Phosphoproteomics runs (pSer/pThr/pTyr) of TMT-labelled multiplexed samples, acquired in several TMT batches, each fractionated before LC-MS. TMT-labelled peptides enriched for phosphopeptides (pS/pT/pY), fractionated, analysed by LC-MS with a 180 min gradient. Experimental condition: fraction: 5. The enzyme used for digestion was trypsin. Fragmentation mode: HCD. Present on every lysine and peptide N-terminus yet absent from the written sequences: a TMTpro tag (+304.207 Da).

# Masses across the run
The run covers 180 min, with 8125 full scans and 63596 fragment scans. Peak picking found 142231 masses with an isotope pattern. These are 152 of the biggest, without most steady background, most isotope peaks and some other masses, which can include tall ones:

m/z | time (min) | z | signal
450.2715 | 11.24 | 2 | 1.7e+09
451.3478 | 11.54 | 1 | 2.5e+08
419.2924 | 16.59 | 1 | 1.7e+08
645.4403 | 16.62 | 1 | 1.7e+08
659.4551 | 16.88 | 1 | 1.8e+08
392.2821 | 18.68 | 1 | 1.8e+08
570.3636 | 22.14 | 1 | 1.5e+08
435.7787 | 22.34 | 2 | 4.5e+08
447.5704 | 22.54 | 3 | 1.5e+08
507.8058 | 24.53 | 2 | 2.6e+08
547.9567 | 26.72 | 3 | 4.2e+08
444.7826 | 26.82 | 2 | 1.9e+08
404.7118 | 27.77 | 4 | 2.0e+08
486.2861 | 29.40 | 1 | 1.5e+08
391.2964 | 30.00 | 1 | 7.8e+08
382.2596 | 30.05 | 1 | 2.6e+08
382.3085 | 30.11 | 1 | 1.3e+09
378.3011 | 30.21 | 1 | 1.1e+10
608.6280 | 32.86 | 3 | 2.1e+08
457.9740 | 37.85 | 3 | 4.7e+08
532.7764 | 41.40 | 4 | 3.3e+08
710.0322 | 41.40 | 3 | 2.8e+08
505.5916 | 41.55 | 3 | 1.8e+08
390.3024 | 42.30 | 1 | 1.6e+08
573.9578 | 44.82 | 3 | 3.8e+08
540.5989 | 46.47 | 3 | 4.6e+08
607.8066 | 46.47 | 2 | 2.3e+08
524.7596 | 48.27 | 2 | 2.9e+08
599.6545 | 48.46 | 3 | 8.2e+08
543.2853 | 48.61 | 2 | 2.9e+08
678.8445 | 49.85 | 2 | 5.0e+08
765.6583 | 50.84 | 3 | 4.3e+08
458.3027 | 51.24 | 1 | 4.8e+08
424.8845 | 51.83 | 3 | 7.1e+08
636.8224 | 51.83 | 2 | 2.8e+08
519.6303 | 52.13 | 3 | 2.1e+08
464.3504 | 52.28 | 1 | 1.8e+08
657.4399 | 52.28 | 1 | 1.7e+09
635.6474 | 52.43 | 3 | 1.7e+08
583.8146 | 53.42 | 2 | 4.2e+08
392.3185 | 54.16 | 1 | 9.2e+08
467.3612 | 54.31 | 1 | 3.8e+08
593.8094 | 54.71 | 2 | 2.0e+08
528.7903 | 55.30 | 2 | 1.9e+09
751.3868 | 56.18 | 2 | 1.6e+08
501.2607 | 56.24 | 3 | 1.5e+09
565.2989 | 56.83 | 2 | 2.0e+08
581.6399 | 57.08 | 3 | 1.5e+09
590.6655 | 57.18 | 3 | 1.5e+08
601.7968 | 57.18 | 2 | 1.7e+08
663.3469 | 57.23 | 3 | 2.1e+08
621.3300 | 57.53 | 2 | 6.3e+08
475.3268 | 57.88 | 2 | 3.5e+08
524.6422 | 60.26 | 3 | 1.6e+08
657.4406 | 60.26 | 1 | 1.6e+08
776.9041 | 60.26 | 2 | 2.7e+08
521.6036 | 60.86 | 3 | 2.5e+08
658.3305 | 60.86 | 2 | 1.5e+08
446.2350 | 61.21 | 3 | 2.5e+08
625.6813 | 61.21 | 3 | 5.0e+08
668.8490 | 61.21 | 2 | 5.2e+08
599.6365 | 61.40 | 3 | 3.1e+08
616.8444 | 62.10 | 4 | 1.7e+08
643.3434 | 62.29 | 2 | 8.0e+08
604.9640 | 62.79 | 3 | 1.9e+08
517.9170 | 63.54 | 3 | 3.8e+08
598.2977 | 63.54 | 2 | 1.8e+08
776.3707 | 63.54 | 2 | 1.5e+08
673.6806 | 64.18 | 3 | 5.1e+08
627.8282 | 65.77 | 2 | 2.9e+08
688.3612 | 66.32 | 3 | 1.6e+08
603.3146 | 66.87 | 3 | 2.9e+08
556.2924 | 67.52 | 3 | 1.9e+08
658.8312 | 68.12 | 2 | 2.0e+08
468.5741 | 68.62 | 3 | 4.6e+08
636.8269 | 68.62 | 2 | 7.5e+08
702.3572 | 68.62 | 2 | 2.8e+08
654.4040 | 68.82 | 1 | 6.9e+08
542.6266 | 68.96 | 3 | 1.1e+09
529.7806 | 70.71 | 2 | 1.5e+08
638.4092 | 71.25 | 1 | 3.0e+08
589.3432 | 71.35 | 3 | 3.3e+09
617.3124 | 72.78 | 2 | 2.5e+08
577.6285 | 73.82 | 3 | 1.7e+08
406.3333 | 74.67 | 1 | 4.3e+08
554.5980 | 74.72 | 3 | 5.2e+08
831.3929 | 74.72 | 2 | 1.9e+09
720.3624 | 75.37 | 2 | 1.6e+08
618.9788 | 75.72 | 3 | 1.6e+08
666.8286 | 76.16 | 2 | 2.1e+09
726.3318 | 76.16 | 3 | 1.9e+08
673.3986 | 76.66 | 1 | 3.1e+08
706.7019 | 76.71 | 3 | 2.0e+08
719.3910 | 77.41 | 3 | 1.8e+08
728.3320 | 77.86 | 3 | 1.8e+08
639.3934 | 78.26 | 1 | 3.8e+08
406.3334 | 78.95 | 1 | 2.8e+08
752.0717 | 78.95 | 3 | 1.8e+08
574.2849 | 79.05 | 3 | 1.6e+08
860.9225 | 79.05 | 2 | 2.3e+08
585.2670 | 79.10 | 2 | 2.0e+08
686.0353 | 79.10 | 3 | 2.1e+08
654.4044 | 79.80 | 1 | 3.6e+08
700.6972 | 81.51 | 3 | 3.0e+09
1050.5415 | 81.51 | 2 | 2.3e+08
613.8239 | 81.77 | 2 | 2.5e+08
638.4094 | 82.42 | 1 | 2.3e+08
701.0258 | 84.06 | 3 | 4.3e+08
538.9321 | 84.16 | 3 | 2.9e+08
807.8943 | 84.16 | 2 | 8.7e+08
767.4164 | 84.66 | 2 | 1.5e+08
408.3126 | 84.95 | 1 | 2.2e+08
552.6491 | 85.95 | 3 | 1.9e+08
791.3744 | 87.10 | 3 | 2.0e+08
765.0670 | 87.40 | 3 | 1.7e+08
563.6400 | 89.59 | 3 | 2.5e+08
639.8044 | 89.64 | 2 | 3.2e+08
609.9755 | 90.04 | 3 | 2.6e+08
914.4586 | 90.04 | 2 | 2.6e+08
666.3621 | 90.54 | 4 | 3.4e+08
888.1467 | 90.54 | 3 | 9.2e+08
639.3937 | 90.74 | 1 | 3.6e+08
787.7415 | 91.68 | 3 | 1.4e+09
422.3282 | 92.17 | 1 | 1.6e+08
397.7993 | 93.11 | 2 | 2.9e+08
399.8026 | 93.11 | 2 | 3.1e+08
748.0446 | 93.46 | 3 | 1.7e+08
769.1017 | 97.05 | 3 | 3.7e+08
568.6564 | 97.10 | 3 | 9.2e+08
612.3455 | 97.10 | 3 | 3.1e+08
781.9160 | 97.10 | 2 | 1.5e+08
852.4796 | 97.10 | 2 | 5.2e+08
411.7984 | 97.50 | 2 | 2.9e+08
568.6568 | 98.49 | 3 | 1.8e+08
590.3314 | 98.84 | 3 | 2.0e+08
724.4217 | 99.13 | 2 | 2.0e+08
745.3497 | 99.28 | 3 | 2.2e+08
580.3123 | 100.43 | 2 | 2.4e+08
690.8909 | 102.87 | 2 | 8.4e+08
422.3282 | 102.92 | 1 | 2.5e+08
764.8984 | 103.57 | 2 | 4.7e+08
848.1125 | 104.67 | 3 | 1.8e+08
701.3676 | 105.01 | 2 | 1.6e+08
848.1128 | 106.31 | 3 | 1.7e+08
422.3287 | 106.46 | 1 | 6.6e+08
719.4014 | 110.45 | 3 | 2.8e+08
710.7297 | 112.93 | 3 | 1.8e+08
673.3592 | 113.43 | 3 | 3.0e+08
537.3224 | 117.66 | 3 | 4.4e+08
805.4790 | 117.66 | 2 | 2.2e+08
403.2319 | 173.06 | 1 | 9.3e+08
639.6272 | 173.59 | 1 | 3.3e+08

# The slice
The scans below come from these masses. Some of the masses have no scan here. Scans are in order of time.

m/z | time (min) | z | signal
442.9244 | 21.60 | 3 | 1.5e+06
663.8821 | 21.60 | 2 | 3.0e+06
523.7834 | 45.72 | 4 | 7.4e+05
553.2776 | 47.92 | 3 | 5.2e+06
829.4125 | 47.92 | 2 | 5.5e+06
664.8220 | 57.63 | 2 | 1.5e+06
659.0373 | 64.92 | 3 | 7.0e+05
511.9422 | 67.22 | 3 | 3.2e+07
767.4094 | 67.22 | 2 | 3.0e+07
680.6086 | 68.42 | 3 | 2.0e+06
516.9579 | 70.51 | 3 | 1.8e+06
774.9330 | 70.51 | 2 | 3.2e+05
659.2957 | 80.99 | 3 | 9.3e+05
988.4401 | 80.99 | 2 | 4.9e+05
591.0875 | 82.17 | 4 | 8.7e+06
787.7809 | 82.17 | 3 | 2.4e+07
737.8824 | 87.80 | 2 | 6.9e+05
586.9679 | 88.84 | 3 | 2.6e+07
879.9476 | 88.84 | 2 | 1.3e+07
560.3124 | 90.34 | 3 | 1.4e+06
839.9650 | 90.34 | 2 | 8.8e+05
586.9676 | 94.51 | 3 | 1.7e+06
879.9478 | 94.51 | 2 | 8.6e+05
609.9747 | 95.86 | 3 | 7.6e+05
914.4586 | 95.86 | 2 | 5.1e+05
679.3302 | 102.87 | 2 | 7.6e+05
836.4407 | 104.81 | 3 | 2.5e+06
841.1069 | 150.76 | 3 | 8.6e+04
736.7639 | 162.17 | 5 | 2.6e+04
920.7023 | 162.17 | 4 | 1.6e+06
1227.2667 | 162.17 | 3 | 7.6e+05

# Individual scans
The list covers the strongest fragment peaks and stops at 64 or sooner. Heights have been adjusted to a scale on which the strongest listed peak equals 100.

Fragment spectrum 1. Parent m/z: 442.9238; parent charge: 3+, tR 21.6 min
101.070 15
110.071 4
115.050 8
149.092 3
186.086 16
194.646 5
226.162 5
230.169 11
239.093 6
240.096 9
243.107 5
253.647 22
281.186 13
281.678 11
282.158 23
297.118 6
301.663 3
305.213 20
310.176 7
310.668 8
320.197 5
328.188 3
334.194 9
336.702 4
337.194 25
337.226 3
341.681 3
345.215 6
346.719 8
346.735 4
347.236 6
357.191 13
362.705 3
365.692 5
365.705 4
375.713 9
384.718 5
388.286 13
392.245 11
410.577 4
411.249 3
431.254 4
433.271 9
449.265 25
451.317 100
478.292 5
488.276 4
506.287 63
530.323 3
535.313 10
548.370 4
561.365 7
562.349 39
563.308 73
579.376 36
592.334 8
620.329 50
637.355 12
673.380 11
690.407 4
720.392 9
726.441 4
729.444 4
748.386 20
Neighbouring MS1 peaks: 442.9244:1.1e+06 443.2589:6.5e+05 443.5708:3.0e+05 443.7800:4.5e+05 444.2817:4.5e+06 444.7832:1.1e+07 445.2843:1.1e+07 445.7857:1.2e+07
Putative peptide: SGGNQGAK
Match probability: 95%
Fragment annotation:
101.07 immonium Q
115.05 GG internal
186.09 QG internal
226.16 y1^2
243.11 NQ internal
281.68 y3-NH3^2
305.21 tag ion
392.25 b1
431.25 b2-H2O
449.27 b2
451.32 y1
478.29 a3
488.28 b3-H2O
506.29 b3
561.37 y3-H2O
562.35 y3-NH3
579.38 y3
592.33 a4
620.33 b4
690.41 y4-NH3
720.39 a5
748.39 b5

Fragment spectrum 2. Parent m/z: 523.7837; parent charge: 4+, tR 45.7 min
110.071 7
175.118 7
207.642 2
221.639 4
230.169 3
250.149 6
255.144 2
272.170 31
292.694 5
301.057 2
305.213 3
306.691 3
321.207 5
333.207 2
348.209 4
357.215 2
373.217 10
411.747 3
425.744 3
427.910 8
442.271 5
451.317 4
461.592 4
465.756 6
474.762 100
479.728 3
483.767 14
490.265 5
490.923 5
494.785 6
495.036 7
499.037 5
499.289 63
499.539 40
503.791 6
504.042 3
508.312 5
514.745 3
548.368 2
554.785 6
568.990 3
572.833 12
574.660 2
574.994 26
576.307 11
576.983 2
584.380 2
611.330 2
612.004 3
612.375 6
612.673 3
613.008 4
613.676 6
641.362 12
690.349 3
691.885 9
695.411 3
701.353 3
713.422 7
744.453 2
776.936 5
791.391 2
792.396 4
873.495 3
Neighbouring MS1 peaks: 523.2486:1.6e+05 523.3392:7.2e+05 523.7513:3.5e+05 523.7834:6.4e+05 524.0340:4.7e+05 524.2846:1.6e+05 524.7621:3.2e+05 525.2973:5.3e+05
Putative peptide: HGLTHEELKS[+79.9663]PR
Match probability: 98%
Fragment annotation:
110.07 immonium H
175.12 y1
221.64 b1^2
250.15 b2^2
255.14 y2-NH3
272.17 y2
305.21 tag ion
306.69 b3^2
348.21 b4-H2O^2
357.22 b4^2
425.74 b5^2
442.27 b1
490.27 b6^2
499.29 b2
508.31 y6-H3PO4^2
554.79 b7^2
572.83 y7-H3PO4^2
584.38 a3
611.33 b8^2
612.38 b3
641.36 y8-H3PO4^2
690.35 y8^2
691.89 y9-H3PO4^2
695.41 b4-H2O
713.42 b4
776.94 y11-H3PO4^2

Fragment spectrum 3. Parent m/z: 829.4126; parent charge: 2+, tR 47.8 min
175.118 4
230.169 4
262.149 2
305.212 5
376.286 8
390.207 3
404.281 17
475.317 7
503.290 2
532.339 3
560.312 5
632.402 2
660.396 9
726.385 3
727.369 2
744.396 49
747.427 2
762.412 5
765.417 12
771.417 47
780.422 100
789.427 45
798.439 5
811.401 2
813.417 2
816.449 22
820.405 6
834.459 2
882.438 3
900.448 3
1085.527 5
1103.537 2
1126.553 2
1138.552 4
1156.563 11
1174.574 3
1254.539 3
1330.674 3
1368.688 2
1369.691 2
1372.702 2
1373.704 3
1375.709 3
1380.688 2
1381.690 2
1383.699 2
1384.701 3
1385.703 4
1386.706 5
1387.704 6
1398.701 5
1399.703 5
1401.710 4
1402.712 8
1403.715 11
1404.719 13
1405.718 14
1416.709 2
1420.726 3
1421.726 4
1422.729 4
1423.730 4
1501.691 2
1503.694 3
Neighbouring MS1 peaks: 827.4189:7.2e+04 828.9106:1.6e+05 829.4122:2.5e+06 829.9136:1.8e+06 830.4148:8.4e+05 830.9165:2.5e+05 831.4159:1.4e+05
Putative peptide: VAGQSS[+79.9663]PSGIQSR
Match probability: 98%
Fragment annotation:
175.12 y1
262.15 y2
305.21 tag ion
376.29 a1
390.21 y3
404.28 b1
475.32 b2
503.29 y4
532.34 b3
560.31 y5
632.40 a4
660.40 b4
726.39 y7-H2O
727.37 y7-NH3
744.40 y7
747.43 b5
780.42 prec-H3PO4^2
813.42 y8-H3PO4
816.45 b6-H3PO4
820.41 prec-H2O^2
900.45 y9-H3PO4
1085.53 y11-H3PO4
1156.56 y12-H3PO4
1254.54 y12

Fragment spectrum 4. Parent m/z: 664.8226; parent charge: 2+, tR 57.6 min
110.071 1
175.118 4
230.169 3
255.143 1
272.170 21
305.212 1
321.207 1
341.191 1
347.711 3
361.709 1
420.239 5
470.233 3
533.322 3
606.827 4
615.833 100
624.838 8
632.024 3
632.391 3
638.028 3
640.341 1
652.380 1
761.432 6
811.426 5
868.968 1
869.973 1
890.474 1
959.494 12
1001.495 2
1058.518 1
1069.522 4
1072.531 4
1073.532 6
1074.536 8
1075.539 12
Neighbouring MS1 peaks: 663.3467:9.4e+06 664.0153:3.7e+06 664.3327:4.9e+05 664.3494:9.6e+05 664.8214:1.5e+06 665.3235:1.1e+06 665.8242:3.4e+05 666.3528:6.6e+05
Putative peptide: DIVEES[+79.9663]PR
Match probability: 99%
Fragment annotation:
175.12 y1
255.14 y2-NH3
272.17 y2
305.21 tag ion
341.19 y3-H3PO4
420.24 b1
470.23 y4-H3PO4
533.32 b2
615.83 prec-H3PO4^2
632.39 b3
761.43 b4
811.43 y7-H3PO4
890.47 b5
959.49 b6-H3PO4

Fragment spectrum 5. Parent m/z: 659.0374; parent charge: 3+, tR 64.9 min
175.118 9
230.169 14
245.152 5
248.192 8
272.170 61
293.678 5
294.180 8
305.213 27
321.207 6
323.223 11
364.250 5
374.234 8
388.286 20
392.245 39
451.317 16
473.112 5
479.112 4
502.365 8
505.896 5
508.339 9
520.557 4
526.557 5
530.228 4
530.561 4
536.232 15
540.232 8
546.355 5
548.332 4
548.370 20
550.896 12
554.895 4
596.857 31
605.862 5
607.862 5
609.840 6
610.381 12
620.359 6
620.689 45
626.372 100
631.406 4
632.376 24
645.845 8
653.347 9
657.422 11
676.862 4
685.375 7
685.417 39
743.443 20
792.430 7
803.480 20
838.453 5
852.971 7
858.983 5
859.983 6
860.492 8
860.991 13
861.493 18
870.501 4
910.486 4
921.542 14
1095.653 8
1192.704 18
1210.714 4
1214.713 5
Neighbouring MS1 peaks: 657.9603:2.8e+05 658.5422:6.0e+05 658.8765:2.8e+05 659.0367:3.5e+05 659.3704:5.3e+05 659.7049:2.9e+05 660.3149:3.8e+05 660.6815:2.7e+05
Putative peptide: SPPVPPPNKT[+79.9663]PR
Match probability: 85%
Fragment annotation:
175.12 y1
272.17 y2
294.18 PPV internal
305.21 tag ion
364.25 a1
392.25 b1
548.33 y7-H3PO4^2
596.86 y8-H3PO4^2
626.37 prec-H3PO4^3
645.85 y8^2
657.42 a4
685.42 b4
743.44 y11-H3PO4^2
792.43 y11^2
803.48 b10-H3PO4^2
1095.65 y7-H3PO4
1192.70 y8-H3PO4

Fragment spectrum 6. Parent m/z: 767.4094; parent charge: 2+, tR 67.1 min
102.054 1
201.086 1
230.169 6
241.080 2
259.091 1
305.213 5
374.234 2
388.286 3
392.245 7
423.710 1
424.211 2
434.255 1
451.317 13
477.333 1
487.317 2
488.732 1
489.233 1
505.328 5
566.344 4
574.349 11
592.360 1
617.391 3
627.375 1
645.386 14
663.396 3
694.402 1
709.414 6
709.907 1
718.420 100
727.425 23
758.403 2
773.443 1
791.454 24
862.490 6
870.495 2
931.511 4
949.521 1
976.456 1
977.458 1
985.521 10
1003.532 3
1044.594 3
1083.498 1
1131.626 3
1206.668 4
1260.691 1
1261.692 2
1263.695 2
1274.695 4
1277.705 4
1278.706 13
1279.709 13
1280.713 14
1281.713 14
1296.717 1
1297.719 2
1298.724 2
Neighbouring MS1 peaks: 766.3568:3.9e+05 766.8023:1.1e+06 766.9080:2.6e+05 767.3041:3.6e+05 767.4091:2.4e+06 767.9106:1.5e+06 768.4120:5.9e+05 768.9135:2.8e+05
Putative peptide: SLS[+79.9663]APQDK
Match probability: 98%
Fragment annotation:
305.21 tag ion
392.25 b1
451.32 y1
477.33 a2
487.32 b2-H2O
505.33 b2
566.34 y2
574.35 b3-H3PO4
645.39 b4-H3PO4
694.40 y3
718.42 prec-H3PO4^2
758.40 prec-H2O^2
773.44 y4-H2O
791.45 y4
862.49 y5
870.50 b6-H3PO4
931.51 y6-H3PO4
985.52 b7-H3PO4
1044.59 y7-H3PO4
1083.50 b7

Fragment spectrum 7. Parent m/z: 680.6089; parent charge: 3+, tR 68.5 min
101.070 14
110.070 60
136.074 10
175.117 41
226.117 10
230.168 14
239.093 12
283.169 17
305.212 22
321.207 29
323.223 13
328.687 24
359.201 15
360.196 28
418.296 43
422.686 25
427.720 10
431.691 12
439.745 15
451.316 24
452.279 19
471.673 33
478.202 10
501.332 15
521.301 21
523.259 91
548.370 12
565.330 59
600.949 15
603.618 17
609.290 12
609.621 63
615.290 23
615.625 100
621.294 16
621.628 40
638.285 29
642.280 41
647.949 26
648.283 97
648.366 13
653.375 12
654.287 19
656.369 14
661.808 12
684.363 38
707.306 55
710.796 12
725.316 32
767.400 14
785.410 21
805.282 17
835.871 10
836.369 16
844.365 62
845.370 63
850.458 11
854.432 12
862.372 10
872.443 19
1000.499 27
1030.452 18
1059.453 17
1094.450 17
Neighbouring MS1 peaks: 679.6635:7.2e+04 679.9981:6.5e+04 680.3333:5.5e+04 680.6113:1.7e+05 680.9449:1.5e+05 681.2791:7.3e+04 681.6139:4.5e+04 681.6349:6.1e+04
Putative peptide: FS[+79.9663]YTSQHS[+79.9663]DYGQR
Match probability: 98%
Fragment annotation:
101.07 immonium Q
110.07 immonium H
136.07 immonium Y
175.12 y1
305.21 tag ion
360.20 y3
422.69 y7-H3PO4^2
452.28 b1
471.67 y7^2
521.30 b2-H3PO4
523.26 y4
638.29 y5
647.95 prec-H3PO4^3
684.36 b3-H3PO4
707.31 y6-H3PO4
785.41 b4-H3PO4
805.28 y6
844.37 y7-H3PO4
845.37 y7-H3PO4 iso1
872.44 b5-H3PO4
1000.50 b6-H3PO4
1059.45 y9-H3PO4

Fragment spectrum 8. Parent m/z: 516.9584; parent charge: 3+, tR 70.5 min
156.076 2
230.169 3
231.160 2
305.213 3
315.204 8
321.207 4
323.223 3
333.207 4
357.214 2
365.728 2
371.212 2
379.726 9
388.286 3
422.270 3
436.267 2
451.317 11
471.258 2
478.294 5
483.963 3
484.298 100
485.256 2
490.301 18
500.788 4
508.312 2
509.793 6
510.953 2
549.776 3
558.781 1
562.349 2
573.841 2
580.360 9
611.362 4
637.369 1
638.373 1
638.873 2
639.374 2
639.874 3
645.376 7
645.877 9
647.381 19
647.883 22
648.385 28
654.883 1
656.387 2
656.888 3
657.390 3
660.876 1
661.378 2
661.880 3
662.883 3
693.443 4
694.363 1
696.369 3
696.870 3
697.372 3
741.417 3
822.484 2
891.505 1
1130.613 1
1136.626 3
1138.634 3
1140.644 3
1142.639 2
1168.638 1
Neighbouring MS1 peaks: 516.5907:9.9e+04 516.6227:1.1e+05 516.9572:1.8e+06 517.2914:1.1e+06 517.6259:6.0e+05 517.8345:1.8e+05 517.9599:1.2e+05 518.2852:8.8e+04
Putative peptide: RVS[+79.9663]ELEK
Match probability: 98%
Fragment annotation:
231.16 b1^2
305.21 tag ion
315.20 b3-H3PO4^2
379.73 b4-H3PO4^2
436.27 b5-H3PO4^2
451.32 y1
484.30 prec-H3PO4^3
485.26 b5^2
500.79 b6-H3PO4^2
510.95 prec-H2O^3
549.78 b6^2
562.35 y2-H2O
580.36 y2
693.44 y3
822.48 y4
891.51 y5-H3PO4

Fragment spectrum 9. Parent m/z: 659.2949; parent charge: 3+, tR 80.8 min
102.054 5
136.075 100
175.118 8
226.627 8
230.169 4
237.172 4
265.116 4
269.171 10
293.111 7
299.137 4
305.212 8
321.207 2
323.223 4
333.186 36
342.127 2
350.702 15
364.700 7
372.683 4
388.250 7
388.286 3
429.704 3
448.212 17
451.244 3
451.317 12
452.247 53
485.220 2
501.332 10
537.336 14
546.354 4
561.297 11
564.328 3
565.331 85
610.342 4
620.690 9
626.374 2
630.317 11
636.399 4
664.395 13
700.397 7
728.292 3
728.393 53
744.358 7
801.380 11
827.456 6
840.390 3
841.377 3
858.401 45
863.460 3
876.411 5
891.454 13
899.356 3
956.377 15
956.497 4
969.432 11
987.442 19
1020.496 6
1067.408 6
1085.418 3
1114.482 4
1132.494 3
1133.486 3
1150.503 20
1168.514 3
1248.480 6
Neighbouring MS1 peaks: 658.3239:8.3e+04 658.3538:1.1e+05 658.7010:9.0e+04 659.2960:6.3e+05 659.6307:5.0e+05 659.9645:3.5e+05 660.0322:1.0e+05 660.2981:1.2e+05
Putative peptide: M[+15.9949]IYYEGGNS[+79.9663]LDGTR
Match probability: 99%
Fragment annotation:
102.05 immonium E
136.08 immonium Y
175.12 y1
265.12 YE-CO internal
293.11 YE internal
305.21 tag ion
333.19 y3
372.68 y7-H3PO4^2
429.70 y9-H3PO4^2
448.21 y4
452.25 b1
501.33 b2-CH4SO
537.34 a2
561.30 y5
565.33 b2
630.32 y6-H3PO4
664.40 b3-CH4SO
700.40 a3
728.29 y6
728.39 b3
744.36 y7-H3PO4
801.38 y8-H3PO4
827.46 b4-CH4SO
858.40 y9-H3PO4
863.46 a4
891.45 b4
899.36 y8
956.38 y9
956.50 b5-CH4SO
987.44 y10-H3PO4
1020.50 b5
1067.41 y10-H2O
1085.42 y10
1150.50 y11-H3PO4
1248.48 y11

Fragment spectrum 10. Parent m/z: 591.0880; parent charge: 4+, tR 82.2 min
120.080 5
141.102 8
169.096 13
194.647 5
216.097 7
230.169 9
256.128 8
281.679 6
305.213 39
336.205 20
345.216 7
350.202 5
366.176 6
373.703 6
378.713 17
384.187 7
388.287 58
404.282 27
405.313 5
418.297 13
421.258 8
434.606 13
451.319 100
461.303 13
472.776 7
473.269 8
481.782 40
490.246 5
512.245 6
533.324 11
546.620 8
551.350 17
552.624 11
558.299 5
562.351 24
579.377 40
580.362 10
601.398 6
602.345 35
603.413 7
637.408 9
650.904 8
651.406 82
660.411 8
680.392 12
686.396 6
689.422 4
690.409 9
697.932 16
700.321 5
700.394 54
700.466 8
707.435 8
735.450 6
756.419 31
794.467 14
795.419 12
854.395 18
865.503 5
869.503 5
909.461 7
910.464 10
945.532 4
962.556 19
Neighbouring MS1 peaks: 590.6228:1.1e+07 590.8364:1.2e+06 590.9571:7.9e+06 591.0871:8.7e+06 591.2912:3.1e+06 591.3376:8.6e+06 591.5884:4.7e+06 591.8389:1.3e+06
Putative peptide: IDS[+79.9663]PGLKPASQQK
Match probability: 99%
Fragment annotation:
141.10 PA-CO internal
169.10 PA internal
216.10 SQ internal
256.13 PAS internal
281.68 y2-NH3^2
305.21 tag ion
384.19 PASQ internal
418.30 b1
451.32 y1
472.78 y6-H2O^2
473.27 y6-NH3^2
481.78 y6^2
512.25 PASQQ internal
533.32 b2
562.35 y2-NH3
579.38 y2
601.40 KPA internal
602.35 b3-H3PO4
603.41 GLK internal
651.41 b7-H3PO4^2
689.42 y7-NH3^2
690.41 y3-NH3
697.93 y7^2
700.32 b3
700.39 b7^2
700.47 PGLK internal
707.44 y3
735.45 b9-H3PO4^2
756.42 b5-H3PO4
794.47 y4
854.40 b5
865.50 y5
869.50 b6-H3PO4
945.53 y6-NH3
962.56 y6

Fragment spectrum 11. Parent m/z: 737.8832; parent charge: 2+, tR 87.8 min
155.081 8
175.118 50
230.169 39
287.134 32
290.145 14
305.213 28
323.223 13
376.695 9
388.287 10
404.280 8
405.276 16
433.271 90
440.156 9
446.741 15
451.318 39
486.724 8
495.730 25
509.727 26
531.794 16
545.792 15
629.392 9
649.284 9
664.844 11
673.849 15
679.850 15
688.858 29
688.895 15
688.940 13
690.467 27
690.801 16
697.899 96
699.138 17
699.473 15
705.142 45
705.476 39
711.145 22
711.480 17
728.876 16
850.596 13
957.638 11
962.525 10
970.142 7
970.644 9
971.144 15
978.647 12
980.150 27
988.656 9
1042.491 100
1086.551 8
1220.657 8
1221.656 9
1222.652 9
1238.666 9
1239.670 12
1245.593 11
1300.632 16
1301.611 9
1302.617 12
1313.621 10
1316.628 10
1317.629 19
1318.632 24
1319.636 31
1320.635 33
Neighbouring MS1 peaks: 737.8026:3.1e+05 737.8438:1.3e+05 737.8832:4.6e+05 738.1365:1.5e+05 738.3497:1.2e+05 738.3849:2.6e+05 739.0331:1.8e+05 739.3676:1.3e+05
Putative peptide: QPVY[+79.9663]TLVDR
Match probability: 98%
Fragment annotation:
175.12 y1
290.15 y2
305.21 tag ion
405.28 a1
433.27 b1
440.16 PVY[+79.9663] internal
629.39 b3
688.90 prec-H3PO4^2
728.88 prec-H2O^2
1042.49 y8
1086.55 b6

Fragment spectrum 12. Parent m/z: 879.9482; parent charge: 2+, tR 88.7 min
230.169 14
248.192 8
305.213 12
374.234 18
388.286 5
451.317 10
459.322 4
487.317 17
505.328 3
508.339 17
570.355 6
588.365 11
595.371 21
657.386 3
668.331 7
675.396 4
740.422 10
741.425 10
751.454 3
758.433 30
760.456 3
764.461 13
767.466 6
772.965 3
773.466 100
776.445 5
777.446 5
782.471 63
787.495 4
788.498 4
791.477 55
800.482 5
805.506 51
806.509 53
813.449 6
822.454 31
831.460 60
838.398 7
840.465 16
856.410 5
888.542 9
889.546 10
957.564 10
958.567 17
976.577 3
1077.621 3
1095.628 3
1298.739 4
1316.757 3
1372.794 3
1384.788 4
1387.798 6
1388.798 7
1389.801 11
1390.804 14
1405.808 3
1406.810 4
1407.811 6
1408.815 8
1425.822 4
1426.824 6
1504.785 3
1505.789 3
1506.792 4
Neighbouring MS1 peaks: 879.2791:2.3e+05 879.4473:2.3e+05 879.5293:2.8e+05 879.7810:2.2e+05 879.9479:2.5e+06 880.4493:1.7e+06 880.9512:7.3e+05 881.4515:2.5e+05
Putative peptide: S[+79.9663]ITST[+79.9663]PLSGK
Match probability: 90%
Fragment annotation:
305.21 tag ion
451.32 y1
487.32 b2-H3PO4
508.34 y2
588.37 b3-H3PO4
595.37 y3
668.33 b3-H2O
675.40 b4-H3PO4
787.50 y5-H2O
788.50 y5-NH3
805.51 y5
806.51 y5 iso1
856.41 b5-H3PO4
888.54 y6-H3PO4

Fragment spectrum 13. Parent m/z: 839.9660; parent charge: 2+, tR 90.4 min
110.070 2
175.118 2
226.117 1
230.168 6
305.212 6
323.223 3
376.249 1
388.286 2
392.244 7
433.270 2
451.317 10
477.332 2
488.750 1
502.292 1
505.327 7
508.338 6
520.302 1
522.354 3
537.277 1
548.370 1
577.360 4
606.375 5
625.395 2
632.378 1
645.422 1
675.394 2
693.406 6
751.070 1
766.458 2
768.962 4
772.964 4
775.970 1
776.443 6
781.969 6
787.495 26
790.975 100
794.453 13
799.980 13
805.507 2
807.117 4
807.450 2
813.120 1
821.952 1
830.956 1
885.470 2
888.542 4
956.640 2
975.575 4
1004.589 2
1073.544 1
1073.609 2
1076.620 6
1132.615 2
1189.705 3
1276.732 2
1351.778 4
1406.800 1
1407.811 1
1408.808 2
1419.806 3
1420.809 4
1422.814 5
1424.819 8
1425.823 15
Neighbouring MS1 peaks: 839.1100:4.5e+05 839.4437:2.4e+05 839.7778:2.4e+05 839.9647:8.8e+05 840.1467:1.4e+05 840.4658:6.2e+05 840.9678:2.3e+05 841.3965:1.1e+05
Putative peptide: SITSTPLS[+79.9663]GK
Match probability: 99%
Fragment annotation:
305.21 tag ion
392.24 b1
451.32 y1
477.33 a2
505.33 b2
508.34 y2
537.28 y7^2
577.36 y3-H3PO4
606.38 b3
675.39 b4-H2O
693.41 b4
766.46 a5
776.44 b5-H2O
787.50 y5-H3PO4
790.98 prec-H3PO4^2
794.45 b5
830.96 prec-H2O^2
885.47 y5
888.54 y6-H3PO4
975.58 y7-H3PO4
1004.59 b7
1073.54 y7
1073.61 b8-H3PO4
1076.62 y8-H3PO4
1189.71 y9-H3PO4

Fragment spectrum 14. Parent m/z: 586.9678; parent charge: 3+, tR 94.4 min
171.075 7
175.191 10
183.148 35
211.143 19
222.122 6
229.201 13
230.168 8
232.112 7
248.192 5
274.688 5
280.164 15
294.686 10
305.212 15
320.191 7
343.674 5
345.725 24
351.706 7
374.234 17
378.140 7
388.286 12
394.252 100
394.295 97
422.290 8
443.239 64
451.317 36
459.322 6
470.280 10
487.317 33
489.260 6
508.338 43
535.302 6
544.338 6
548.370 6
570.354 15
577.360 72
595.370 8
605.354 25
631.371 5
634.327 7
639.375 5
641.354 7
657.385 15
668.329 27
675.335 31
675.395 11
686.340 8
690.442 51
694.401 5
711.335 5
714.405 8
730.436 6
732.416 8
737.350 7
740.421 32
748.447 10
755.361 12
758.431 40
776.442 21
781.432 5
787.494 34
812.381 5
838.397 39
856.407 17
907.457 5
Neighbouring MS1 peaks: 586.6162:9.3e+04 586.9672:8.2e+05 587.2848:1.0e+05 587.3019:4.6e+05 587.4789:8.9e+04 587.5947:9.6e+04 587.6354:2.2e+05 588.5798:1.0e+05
Relative to scan 13, the neutral mass is about 79.96 Da heavier. The peaks in common include that scan's y1 and y2. Moved by the same mass: scan 13's b3 to 686.34.
Putative peptide: S[+79.9663]ITSTPLS[+79.9663]GK
Match probability: 99%
Fragment annotation:
183.15 PL-CO internal
211.14 PL internal
305.21 tag ion
345.73 y4-H3PO4^2
378.14 PLS[+79.9663] internal
394.25 y5-H3PO4^2
443.24 y5^2
451.32 y1
487.32 b2-H3PO4
508.34 y2
577.36 y3-H3PO4
668.33 b3-H2O
675.34 y3
675.40 b4-H3PO4
686.34 b3
690.44 y4-H3PO4
755.36 b4-H2O
776.44 b5-H3PO4
787.49 y5-H3PO4
856.41 b5-H2O

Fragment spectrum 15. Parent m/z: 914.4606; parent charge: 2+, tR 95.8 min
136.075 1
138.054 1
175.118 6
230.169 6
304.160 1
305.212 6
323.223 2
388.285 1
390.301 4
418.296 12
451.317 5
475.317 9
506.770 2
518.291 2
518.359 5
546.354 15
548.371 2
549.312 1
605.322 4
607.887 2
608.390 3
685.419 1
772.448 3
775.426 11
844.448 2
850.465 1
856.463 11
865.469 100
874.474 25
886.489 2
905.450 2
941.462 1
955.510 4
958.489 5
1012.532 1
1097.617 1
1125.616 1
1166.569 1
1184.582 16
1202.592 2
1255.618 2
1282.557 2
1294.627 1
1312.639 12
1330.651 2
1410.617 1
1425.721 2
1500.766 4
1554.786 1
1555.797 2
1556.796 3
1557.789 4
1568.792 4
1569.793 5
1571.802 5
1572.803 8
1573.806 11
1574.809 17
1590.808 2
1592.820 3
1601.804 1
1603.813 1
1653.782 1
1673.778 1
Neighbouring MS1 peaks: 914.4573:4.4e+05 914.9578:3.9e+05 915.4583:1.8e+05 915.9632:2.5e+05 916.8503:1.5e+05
Putative peptide: LGAPENS[+79.9663]GISTLER
Match probability: 99%
Fragment annotation:
175.12 y1
304.16 y2
305.21 tag ion
390.30 a1
418.30 b1
475.32 b2
518.29 y4
518.36 a3
546.35 b3
605.32 y5
772.45 b5
775.43 y7
844.45 y8-H3PO4
865.47 prec-H3PO4^2
886.49 b6
905.45 prec-H2O^2
955.51 b7-H3PO4
958.49 y9-H3PO4
1012.53 b8-H3PO4
1125.62 b9-H3PO4
1184.58 y11-H3PO4
1255.62 y12-H3PO4
1282.56 y11
1312.64 y13-H3PO4
1410.62 y13
1653.78 b13

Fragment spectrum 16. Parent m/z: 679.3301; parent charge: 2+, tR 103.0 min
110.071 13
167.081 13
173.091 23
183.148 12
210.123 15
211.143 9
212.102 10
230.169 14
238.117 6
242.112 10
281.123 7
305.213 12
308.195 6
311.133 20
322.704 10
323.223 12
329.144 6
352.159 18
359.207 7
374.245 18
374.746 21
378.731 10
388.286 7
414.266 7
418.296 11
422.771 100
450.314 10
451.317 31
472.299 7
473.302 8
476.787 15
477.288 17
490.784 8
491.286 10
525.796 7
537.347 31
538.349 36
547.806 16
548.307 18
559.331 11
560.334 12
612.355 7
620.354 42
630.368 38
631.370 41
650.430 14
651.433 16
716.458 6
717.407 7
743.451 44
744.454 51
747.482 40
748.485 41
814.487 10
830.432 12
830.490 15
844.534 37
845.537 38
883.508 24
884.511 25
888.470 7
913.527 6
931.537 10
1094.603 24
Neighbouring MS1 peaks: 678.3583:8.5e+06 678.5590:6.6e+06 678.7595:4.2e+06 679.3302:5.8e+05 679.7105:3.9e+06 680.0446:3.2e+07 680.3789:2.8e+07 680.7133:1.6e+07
Putative peptide: ISDPLTSS[+79.9663]PG
Match probability: 70%
Runners-up: ISDPLTS[+79.9663]SPG - 10%
These differ only in where the modification sits.
Fragment annotation, taking the likeliest candidate:
173.09 y2
242.11 y3-H3PO4
305.21 tag ion
329.14 y4-H3PO4
418.30 b1
620.35 b3
717.41 b4
830.49 b5
913.53 b6-H2O
931.54 b6

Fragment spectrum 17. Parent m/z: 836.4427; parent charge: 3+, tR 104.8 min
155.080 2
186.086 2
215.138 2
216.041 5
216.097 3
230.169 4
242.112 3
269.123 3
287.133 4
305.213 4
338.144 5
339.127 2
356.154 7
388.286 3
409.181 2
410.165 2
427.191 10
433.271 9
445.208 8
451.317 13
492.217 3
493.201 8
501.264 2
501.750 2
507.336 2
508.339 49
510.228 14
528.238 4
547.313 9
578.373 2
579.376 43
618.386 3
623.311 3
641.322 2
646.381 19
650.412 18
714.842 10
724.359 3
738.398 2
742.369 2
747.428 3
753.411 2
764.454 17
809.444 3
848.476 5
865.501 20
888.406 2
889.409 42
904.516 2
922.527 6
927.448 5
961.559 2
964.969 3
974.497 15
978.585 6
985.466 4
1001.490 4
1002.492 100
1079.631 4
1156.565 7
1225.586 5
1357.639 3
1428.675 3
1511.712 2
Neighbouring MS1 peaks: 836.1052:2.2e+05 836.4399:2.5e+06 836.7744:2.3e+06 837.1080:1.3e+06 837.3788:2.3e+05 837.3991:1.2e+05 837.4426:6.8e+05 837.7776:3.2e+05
Putative peptide: QNVY[+79.9663]IPGSNATLTNAAGK
Match probability: 99%
Fragment annotation:
155.08 PG internal
186.09 NA internal
215.14 TL internal
216.04 immonium Y(ph)
216.10 TN internal
242.11 PGS internal
269.12 NAT-H2O internal
287.13 NAT internal
305.21 tag ion
356.15 PGSN internal
427.19 PGSNA internal
433.27 b1
451.32 y1
508.34 y2
528.24 PGSNAT internal
547.31 b2
579.38 y3
618.39 a3
646.38 b3
650.41 y4
747.43 y5-NH3
753.41 y13^2
764.45 y5
848.48 y6-NH3
865.50 y6
889.41 b4
961.56 y7-NH3
974.50 a5
978.59 y7
985.47 b5-NH3
1002.49 b5
1079.63 y8
1156.57 b7
1225.59 b8-H2O
1357.64 b9
1428.68 b10
1511.71 b11-H2O

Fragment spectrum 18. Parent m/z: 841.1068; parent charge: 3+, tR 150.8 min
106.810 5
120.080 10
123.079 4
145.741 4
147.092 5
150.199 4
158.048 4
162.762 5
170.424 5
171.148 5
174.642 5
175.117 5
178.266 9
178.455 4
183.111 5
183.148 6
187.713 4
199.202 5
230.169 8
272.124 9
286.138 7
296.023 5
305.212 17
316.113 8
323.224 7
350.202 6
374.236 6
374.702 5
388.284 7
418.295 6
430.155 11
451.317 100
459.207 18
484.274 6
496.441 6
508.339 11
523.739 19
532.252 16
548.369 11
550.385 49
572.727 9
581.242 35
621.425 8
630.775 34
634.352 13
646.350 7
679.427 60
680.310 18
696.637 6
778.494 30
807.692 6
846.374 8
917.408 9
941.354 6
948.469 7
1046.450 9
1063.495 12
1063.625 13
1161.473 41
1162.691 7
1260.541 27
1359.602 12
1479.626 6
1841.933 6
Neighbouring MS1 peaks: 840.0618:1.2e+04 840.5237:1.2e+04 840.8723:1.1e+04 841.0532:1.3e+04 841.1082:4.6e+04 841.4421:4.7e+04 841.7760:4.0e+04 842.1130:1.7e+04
Putative peptide: M[+15.9949]S[+79.9663]INAEDVVVGDLVEVK
Match probability: 98%
Fragment annotation:
272.12 VGD internal
286.14 GDL internal
305.21 tag ion
316.11 AED internal
430.16 NAED internal
451.32 y1
550.39 y2
634.35 b3-H3PO4
679.43 y3
778.49 y4
846.37 b4
917.41 b5
948.47 b6-H3PO4
1046.45 b6
1063.50 b7-H3PO4
1063.63 y7
1161.47 b7
1162.69 y8
1260.54 b8
1359.60 b9

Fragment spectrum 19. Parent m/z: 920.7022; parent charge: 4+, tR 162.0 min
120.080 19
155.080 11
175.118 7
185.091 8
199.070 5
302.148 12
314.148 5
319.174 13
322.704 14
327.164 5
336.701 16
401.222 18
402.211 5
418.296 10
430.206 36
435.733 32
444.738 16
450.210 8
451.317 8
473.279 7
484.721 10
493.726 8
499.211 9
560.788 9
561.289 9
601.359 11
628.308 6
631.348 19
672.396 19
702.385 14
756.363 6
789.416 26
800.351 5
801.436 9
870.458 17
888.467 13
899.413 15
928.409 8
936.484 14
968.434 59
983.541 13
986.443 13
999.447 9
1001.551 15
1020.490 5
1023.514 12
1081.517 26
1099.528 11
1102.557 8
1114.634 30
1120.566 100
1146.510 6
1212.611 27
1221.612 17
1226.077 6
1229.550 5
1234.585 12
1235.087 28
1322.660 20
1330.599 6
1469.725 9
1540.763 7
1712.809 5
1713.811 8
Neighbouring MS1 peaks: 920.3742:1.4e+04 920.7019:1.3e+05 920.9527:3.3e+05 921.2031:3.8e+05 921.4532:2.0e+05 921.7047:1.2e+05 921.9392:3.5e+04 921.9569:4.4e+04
Putative peptide: LGGS[+79.9663]AESLIPGFQPTQGDAFTTPSFSAGTGLQR
Match probability: 95%
Fragment annotation:
120.08 immonium F
155.08 PG internal
175.12 y1
185.09 PS internal
302.15 PGF internal
327.16 QPT internal
418.30 b1
430.21 PGFQ internal
473.28 y4
499.21 PTQGD internal
560.79 y11^2
561.29 y11^2 iso1
601.36 b4-H3PO4
628.31 PGFQPT internal
631.35 y6
672.40 b5-H3PO4
702.39 y7
789.42 y8
801.44 b6-H3PO4
888.47 b7-H3PO4
899.41 b6
936.48 y9
968.43 b7-H2O
986.44 b7
1001.55 b8-H3PO4
1023.51 y10
1081.52 b8-H2O
1099.53 b8
1102.56 y11-H2O
1114.63 b9-H3PO4
1120.57 y11
1212.61 b9
1221.61 y12
1226.08 y24-NH3^2
1234.59 y24^2
1235.09 y24^2 iso1
1322.66 y13
1469.73 y14
1540.76 y15
1712.81 y17
1713.81 y17 iso1

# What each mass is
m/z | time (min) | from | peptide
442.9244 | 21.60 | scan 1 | SGGNQGAK
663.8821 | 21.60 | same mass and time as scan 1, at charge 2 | SGGNQGAK
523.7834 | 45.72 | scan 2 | HGLTHEELKS[+79.9663]PR
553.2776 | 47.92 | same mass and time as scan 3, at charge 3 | VAGQSS[+79.9663]PSGIQSR
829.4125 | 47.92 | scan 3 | VAGQSS[+79.9663]PSGIQSR
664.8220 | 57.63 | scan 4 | DIVEES[+79.9663]PR
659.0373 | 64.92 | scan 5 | SPPVPPPNKT[+79.9663]PR
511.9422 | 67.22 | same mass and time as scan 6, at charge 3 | SLS[+79.9663]APQDK
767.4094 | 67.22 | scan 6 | SLS[+79.9663]APQDK
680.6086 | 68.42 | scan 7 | FS[+79.9663]YTSQHS[+79.9663]DYGQR
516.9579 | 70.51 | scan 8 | RVS[+79.9663]ELEK
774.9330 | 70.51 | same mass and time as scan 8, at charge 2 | RVS[+79.9663]ELEK
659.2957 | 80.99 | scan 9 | M[+15.9949]IYYEGGNS[+79.9663]LDGTR
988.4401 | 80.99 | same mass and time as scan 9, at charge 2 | M[+15.9949]IYYEGGNS[+79.9663]LDGTR
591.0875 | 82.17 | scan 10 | IDS[+79.9663]PGLKPASQQK
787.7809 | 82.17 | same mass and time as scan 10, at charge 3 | IDS[+79.9663]PGLKPASQQK
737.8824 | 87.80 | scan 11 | QPVY[+79.9663]TLVDR
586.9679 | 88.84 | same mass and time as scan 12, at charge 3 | S[+79.9663]ITST[+79.9663]PLSGK
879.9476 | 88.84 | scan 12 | S[+79.9663]ITST[+79.9663]PLSGK
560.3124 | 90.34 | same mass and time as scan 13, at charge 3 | SITSTPLS[+79.9663]GK
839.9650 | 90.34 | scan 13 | SITSTPLS[+79.9663]GK
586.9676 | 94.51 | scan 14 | S[+79.9663]ITSTPLS[+79.9663]GK
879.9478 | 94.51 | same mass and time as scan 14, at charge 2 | S[+79.9663]ITSTPLS[+79.9663]GK
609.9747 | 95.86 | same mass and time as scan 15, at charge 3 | LGAPENS[+79.9663]GISTLER
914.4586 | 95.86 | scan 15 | LGAPENS[+79.9663]GISTLER
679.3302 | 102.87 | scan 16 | ISDPLTSS[+79.9663]PG (site uncertain)
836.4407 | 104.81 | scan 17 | QNVY[+79.9663]IPGSNATLTNAAGK
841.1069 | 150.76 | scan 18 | M[+15.9949]S[+79.9663]INAEDVVVGDLVEVK
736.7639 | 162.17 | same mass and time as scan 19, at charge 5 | LGGS[+79.9663]AESLIPGFQPTQGDAFTTPSFSAGTGLQR
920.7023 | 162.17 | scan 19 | LGGS[+79.9663]AESLIPGFQPTQGDAFTTPSFSAGTGLQR
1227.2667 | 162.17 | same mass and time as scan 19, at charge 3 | LGGS[+79.9663]AESLIPGFQPTQGDAFTTPSFSAGTGLQR